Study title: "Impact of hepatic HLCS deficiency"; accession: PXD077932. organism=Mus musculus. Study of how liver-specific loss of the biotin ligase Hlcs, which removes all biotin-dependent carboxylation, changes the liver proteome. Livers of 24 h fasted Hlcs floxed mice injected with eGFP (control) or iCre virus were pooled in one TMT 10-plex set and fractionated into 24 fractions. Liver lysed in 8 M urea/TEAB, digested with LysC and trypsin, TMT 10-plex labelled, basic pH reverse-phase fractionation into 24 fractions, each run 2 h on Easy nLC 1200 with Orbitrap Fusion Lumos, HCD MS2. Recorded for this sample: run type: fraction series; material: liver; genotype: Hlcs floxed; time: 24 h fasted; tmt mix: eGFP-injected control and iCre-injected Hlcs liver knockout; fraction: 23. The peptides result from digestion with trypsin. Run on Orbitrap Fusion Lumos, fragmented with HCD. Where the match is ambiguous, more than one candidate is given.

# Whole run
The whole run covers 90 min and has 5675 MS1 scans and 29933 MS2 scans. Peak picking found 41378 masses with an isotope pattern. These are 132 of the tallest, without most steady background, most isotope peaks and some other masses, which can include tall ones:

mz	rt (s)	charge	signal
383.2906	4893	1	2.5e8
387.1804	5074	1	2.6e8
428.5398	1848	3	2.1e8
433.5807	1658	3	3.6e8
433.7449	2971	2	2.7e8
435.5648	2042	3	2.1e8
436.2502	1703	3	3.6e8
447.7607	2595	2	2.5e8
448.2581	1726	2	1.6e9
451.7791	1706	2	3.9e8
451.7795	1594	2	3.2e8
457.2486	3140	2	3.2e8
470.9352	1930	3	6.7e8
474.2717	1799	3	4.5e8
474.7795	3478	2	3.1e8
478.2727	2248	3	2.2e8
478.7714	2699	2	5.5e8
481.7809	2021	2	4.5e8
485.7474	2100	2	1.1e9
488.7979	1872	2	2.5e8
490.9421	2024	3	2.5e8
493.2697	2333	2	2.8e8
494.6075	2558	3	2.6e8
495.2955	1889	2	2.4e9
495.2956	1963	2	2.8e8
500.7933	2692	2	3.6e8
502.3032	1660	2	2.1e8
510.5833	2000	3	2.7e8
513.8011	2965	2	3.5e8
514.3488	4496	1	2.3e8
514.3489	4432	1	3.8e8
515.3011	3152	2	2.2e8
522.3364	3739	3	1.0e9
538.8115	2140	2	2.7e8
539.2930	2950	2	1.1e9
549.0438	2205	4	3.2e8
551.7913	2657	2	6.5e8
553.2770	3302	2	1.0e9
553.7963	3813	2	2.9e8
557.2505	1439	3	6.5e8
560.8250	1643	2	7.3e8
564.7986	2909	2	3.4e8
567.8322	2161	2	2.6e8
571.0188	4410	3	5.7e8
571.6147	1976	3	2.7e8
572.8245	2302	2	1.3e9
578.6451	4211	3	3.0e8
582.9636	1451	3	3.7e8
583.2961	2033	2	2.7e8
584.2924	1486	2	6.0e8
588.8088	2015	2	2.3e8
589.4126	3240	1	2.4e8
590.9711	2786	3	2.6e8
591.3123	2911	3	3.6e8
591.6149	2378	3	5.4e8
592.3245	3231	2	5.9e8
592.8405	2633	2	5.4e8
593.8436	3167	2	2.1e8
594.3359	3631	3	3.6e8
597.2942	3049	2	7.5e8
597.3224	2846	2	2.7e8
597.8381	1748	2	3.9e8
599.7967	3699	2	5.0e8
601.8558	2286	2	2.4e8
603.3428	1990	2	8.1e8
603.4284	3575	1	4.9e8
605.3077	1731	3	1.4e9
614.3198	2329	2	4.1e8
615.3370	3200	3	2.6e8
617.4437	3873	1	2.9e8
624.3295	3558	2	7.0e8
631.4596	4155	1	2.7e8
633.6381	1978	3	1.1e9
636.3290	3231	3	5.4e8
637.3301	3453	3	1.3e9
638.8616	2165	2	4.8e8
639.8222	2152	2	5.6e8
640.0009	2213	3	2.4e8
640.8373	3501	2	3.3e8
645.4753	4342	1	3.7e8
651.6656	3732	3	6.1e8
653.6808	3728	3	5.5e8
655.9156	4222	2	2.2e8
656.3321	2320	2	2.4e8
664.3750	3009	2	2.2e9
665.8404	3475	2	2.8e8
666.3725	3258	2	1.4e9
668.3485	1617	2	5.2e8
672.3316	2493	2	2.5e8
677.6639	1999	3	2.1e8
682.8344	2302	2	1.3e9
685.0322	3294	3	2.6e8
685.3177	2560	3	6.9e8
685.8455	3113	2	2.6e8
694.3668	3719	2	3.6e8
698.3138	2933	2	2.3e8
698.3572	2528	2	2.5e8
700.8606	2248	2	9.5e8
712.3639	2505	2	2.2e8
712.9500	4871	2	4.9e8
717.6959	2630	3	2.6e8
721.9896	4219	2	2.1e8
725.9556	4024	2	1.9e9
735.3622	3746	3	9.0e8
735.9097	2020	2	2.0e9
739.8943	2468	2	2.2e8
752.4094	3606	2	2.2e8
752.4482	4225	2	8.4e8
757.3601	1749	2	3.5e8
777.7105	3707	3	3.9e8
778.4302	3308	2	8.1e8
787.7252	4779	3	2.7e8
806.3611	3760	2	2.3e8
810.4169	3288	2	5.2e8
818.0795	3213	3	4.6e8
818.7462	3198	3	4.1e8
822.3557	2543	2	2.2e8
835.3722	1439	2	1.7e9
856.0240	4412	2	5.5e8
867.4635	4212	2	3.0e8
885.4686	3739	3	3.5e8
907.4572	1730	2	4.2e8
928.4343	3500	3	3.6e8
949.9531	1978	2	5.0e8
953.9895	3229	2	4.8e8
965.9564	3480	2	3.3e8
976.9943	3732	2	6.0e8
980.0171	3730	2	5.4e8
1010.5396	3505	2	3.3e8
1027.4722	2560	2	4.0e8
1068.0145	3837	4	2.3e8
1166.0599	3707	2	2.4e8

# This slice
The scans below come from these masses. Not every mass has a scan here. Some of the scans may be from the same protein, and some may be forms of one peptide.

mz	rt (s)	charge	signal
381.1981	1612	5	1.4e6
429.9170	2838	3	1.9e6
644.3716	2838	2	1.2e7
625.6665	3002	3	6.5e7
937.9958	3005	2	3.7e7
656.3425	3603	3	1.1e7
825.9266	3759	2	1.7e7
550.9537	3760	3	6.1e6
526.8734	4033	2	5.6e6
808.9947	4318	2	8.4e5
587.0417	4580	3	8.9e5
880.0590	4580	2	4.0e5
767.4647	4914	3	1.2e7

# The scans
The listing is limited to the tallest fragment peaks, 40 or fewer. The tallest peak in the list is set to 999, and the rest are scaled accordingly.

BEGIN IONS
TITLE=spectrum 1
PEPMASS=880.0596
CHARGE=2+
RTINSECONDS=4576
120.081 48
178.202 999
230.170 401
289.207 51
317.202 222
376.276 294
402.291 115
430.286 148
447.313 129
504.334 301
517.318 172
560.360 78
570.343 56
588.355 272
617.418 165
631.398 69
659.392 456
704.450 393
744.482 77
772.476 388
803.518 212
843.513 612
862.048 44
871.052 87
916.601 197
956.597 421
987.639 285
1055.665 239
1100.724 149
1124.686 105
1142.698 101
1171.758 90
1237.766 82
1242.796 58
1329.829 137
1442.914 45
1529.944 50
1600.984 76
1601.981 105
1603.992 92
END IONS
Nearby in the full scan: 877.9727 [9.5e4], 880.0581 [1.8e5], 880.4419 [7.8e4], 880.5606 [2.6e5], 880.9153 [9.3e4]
Fragment matches:
mz,ion
230.170,cleaved tag
289.207,a1
317.202,b1
376.276,y1
402.291,a2
430.286,b2
447.313,y2
504.334,y3
517.318,b3
560.360,a4
570.343,b4-H2O
588.355,b4
617.418,y4
631.398,a5
659.392,b5
704.450,y5
744.482,a6
772.476,b6
803.518,y6
843.513,b7
871.052,precursor-H2O++
916.601,y7
956.597,b8
987.639,y8
1055.665,b9
1100.724,y9
1124.686,b10-H2O
1142.698,b10
1171.758,y10
1237.766,b11-H2O
1242.796,y11
1329.829,y12
1442.914,y13
Suggested sequence: (tmt)-SISAALALVSLGAK(tmt) (80%) or (tmt)-SISAALAIVSLGAK(tmt) (15%)

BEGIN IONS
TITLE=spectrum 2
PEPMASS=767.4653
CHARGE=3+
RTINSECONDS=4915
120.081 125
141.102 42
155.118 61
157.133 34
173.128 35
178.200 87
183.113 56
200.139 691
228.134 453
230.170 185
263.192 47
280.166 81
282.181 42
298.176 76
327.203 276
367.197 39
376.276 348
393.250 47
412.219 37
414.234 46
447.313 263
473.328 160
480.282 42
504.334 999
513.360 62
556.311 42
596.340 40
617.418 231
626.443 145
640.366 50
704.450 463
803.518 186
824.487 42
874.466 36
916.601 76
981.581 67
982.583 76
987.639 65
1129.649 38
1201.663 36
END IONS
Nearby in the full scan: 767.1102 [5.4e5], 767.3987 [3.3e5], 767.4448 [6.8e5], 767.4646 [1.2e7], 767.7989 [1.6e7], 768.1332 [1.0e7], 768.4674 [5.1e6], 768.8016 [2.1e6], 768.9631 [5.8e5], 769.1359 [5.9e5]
Fragment matches:
mz,ion
120.081,immonium F
200.139,a2
228.134,b2
230.170,cleaved tag
280.166,int SPL-H2O
298.176,int SPL
327.203,b3
376.276,y1
447.313,y2
504.334,y3
617.418,y4
704.450,y5
803.518,y6
916.601,y7
987.639,y8
Suggested sequence: NIVFSPLSISAALALVSLGAK(tmt) (80%) or NIVFSPLSISAALAIVSLGAK(tmt) (15%)

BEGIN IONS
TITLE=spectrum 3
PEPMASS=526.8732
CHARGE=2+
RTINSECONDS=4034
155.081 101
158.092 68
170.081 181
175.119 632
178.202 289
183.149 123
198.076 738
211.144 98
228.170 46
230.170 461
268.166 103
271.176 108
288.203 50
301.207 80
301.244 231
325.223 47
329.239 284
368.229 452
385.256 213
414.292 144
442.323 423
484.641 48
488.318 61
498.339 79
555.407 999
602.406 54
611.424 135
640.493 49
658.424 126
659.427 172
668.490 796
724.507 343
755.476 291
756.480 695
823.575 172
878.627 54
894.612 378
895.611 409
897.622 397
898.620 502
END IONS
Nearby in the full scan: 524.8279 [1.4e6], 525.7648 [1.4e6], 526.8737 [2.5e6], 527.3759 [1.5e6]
Fragment matches:
mz,ion
158.092,y1-NH3
175.119,y1
183.149,int LP-CO
211.144,int LP
230.170,cleaved tag
271.176,y2-NH3
288.203,y2
301.244,a1
329.239,b1
368.229,y3-NH3
385.256,y3
442.323,b2
498.339,y4
555.407,b3
611.424,y5
640.493,a4
668.490,b4
724.507,y6
878.627,b6
Suggested sequence: (tmt)-VILLPLR (45%) or (tmt)-VILLLPR (15%) or (tmt)-VLLLLPR (15%)

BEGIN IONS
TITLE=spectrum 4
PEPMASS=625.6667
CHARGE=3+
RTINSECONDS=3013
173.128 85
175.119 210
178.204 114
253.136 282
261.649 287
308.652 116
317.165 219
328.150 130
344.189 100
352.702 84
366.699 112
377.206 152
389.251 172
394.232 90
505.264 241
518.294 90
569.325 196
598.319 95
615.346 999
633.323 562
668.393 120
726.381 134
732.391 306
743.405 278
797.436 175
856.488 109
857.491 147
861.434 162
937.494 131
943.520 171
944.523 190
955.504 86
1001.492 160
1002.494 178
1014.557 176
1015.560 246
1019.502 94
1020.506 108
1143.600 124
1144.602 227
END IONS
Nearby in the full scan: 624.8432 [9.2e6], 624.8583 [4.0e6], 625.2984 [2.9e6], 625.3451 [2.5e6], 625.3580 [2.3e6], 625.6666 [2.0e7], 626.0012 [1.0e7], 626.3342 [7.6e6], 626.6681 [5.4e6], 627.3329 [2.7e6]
Fragment matches:
mz,ion
175.119,y1
328.150,int PET
377.206,b1
389.251,y3
505.264,b2
518.294,y4
569.325,b3-CH4SO
598.319,y5-NH3
615.346,y5
633.323,b3
668.393,b4-CH4SO
726.381,y6-NH3
732.391,b4
743.405,y6
797.436,b5-CH4SO
856.488,y7
861.434,b5
943.520,y8
944.523,y8 isotope
955.504,b7-CH4SO
1001.492,b7-H2O
1002.494,b7-H2O isotope
1014.557,y9
1019.502,b7
1020.506,b7 isotope
1143.600,y10
Suggested sequence: (tmt)-M(ox)QQVEASLQPETLR (99%)

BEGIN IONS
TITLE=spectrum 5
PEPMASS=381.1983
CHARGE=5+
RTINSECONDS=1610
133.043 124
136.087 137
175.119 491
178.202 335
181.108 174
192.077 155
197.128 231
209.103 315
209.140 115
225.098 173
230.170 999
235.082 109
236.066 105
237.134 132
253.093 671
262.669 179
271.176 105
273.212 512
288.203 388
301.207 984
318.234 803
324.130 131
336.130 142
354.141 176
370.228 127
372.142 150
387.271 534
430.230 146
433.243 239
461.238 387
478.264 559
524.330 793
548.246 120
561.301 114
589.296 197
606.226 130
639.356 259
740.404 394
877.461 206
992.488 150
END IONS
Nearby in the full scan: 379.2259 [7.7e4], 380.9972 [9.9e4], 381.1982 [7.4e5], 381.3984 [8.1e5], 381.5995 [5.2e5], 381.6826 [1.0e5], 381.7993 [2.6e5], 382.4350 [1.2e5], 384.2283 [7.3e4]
Fragment matches:
mz,ion
133.043,immonium C(cam)
175.119,y1
181.108,int AH-CO
209.103,int AH
209.140,int HV-CO
225.098,int HD-CO
230.170,cleaved tag
237.134,int HV
253.093,int HD
262.669,y4++
271.176,y2-NH3
273.212,a1
288.203,y2
301.207,b1
324.130,int AHD
336.130,int DHT-H2O
354.141,int DHT
387.271,y3
430.230,y7-H2O++
433.243,a2
461.238,b2
524.330,y4
561.301,a3
589.296,b3
639.356,y5
740.404,y6
877.461,y7
992.488,y8
Suggested sequence: (tmt)-AC(cam)QIAHDHTDHVIR (99%)

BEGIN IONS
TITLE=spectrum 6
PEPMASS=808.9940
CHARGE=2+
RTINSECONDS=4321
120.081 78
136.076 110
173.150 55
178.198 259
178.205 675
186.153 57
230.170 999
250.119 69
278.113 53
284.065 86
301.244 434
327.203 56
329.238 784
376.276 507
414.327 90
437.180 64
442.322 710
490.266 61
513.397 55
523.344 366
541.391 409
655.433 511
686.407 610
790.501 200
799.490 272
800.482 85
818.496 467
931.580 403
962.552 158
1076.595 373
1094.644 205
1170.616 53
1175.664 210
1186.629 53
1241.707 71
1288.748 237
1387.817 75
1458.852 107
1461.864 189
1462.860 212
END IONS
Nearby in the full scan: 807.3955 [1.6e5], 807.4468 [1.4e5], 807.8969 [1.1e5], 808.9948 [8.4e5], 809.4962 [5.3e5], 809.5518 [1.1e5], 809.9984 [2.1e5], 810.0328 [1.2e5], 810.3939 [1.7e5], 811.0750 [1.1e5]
Fragment matches:
mz,ion
120.081,immonium F
136.076,immonium Y
230.170,cleaved tag
250.119,int NY-CO
278.113,int NY
301.244,a1
327.203,int LVN
329.238,b1
376.276,y1
414.327,a2
442.322,b2
490.266,int LVNY
513.397,a3
523.344,y2
541.391,b3
655.433,b4
686.407,y3
790.501,a5
799.490,y4
800.482,precursor-NH3++
818.496,b5
931.580,b6
962.552,y5
1076.595,y6
1094.644,b7
1175.664,y7
1241.707,b8
1288.748,y8
Suggested sequence: (tmt)-VLVNYIYFK(tmt) (99%)

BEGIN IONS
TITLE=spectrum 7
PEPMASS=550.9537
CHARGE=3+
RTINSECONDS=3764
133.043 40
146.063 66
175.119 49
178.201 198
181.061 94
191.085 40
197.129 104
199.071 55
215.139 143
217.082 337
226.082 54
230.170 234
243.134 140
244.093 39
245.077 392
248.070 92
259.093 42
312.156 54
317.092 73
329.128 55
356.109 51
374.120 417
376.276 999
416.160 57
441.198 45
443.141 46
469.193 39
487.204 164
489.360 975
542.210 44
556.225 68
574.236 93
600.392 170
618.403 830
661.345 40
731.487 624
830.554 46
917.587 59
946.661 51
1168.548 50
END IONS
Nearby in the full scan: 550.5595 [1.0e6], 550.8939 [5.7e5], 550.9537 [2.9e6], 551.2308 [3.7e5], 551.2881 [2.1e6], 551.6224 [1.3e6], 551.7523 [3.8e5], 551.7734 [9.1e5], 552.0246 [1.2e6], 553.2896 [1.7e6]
Fragment matches:
mz,ion
133.043,immonium C(cam)
215.139,int EL-CO
217.082,a2
230.170,cleaved tag
243.134,int EL
245.077,b2
248.070,int SC(cam)
259.093,int EE
356.109,b3-H2O
374.120,b3
376.276,y1
469.193,b4-H2O
487.204,b4
489.360,y2
556.225,b5-H2O
574.236,b5
600.392,y3-H2O
618.403,y3
731.487,y4
830.554,y5
917.587,y6
Suggested sequence: DEELSC(cam)SVLELK(tmt) (99%)

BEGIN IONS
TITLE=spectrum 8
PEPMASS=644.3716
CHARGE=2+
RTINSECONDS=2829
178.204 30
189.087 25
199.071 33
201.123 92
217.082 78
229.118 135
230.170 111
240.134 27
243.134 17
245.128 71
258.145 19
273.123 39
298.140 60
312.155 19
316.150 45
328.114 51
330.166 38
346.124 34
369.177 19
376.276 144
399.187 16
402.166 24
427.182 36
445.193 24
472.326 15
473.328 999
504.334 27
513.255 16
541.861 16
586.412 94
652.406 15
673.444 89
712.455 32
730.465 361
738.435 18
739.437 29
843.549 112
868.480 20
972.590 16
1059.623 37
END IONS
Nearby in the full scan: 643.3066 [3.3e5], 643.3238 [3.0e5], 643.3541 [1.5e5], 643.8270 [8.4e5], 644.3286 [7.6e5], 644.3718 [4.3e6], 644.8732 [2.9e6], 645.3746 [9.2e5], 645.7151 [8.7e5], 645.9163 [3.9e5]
Fragment matches:
mz,ion
189.087,int ES-CO
199.071,int ES-H2O
201.123,a2
217.082,int ES
229.118,b2
230.170,cleaved tag
240.134,int LGS-H2O
243.134,int EL
258.145,int LGS
298.140,b3-H2O
312.155,int SEL-H2O
316.150,b3
328.114,int ESE-H2O
330.166,int SEL
346.124,int ESE
376.276,y1
427.182,b4-H2O
445.193,b4
473.328,y2
586.412,y3
673.444,y4
712.455,y5-H2O
730.465,y5
843.549,y6
972.590,y7
1059.623,y8
Suggested sequence: VESELGSLPK(tmt) (99%)

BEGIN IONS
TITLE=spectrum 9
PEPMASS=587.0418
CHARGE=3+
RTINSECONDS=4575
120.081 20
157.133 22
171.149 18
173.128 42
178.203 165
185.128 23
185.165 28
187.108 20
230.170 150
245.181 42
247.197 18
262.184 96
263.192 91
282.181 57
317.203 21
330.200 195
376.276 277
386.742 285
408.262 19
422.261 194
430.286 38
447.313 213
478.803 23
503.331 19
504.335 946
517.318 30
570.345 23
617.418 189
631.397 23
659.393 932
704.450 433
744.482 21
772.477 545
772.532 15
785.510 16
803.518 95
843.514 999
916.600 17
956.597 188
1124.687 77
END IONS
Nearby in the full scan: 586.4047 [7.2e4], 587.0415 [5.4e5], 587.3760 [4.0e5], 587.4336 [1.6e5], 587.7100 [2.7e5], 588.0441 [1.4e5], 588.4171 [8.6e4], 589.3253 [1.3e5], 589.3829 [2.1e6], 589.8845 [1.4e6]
Fragment matches:
mz,ion
157.133,int AL-CO
185.128,int AL
187.108,int VS
230.170,cleaved tag
317.203,b1
376.276,y1
430.286,b2
447.313,y2
504.335,y3
517.318,b3
570.345,b4-H2O
617.418,y4
631.397,a5
659.393,b5
704.450,y5
744.482,a6
772.477,b6
785.510,y6-H2O
803.518,y6
843.514,b7
916.600,y7
956.597,b8
1124.687,b10-H2O
Suggested sequence: (tmt)-SISAALALVSLGAK(tmt) (80%) or (tmt)-SISAALAIVSLGAK(tmt) (15%)

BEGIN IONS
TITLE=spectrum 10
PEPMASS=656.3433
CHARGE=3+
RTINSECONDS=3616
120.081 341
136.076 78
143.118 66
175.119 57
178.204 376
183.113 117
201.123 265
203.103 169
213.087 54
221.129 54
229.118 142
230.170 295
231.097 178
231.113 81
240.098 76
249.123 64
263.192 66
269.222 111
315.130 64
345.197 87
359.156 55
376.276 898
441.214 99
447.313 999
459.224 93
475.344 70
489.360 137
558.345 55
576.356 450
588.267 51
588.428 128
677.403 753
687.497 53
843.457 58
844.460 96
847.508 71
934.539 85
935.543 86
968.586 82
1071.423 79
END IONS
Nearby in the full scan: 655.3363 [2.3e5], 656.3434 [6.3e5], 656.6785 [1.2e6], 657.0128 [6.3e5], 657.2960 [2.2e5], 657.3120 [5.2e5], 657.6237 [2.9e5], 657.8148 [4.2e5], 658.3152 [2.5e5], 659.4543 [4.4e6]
Fragment matches:
mz,ion
120.081,immonium F
201.123,a2
203.103,int TE-CO
213.087,int TE-H2O
221.129,int FT-CO
229.118,b2
230.170,cleaved tag
231.097,int TE
231.113,int FT-H2O
249.123,int FT
315.130,int QAD
359.156,int TEQ
376.276,y1
447.313,y2
459.224,b4-H2O
558.345,y3-H2O
576.356,y3
588.267,b5-H2O
677.403,y4
847.508,y6
934.539,y7
935.543,y7 isotope
Suggested sequence: EVFTEQADLSGITEAK(tmt) (90%)

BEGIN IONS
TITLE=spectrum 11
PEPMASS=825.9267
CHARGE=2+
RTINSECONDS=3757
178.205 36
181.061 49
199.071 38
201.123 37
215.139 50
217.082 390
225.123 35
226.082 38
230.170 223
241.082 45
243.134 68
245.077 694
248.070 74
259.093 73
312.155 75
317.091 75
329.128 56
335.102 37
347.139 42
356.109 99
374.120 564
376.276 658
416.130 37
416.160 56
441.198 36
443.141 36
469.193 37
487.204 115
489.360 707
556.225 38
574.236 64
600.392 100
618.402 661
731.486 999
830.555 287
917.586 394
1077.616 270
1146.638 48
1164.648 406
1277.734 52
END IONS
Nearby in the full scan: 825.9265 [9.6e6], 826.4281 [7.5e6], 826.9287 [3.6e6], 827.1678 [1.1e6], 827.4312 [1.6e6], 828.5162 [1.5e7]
The same neutral mass as scan 7, in a different charge state and at about the same time. Shared peaks include scan 7's b4, b5, y1, y2, y3, y4, y5 and y6.
Fragment matches:
mz,ion
201.123,int LS
215.139,int EL-CO
217.082,a2
225.123,int EL-H2O
230.170,cleaved tag
241.082,int EE-H2O
243.134,int EL
245.077,b2
248.070,int SC(cam)
259.093,int EE
317.091,int SC(cam)S-H2O
329.128,int C(cam)SV-H2O
335.102,int SC(cam)S
347.139,int C(cam)SV
356.109,b3-H2O
374.120,b3
376.276,y1
469.193,b4-H2O
487.204,b4
489.360,y2
556.225,b5-H2O
574.236,b5
600.392,y3-H2O
618.402,y3
731.486,y4
830.555,y5
917.586,y6
1077.616,y7
1146.638,y8-H2O
1164.648,y8
1277.734,y9
Suggested sequence: DEELSC(cam)SVLELK(tmt) (99%)

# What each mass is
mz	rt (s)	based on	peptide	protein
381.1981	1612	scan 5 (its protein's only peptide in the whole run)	(tmt)-AC(cam)QIAHDHTDHVIR	Cyp4b1 (rests on one peptide)
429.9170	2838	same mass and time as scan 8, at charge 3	VESELGSLPK(tmt)	Pxmp2
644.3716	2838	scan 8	VESELGSLPK(tmt)	Pxmp2
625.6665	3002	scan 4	(tmt)-M(ox)QQVEASLQPETLR	Serpina3k (or a close relative)
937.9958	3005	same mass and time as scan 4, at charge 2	(tmt)-M(ox)QQVEASLQPETLR	Serpina3k (or a close relative)
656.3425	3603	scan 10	EVFTEQADLSGITEAK(tmt)	a variant or close relative of Serpina3k
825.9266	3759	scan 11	DEELSC(cam)SVLELK(tmt)	Serpina3k (or a close relative)
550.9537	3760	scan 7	DEELSC(cam)SVLELK(tmt)	Serpina3k (or a close relative)
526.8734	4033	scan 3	(tmt)-VILLPLR (only a guess)	-
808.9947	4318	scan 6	(tmt)-VLVNYIYFK(tmt)	Serpina3k (or a close relative)
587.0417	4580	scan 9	(tmt)-SISAALALVSLGAK(tmt) (I or L uncertain)	Serpina3k (or a close relative)
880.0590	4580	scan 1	(tmt)-SISAALALVSLGAK(tmt) (I or L uncertain)	Serpina3k (or a close relative)
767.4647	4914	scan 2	NIVFSPLSISAALALVSLGAK(tmt) (I or L uncertain)	Serpina3k (or a close relative)

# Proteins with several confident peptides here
- Scans 1, 2, 4, 6, 7, 9, 10 and 11: 6 peptides of Serine protease inhibitor A3K (Serpina3k, P07759) or of its close relatives.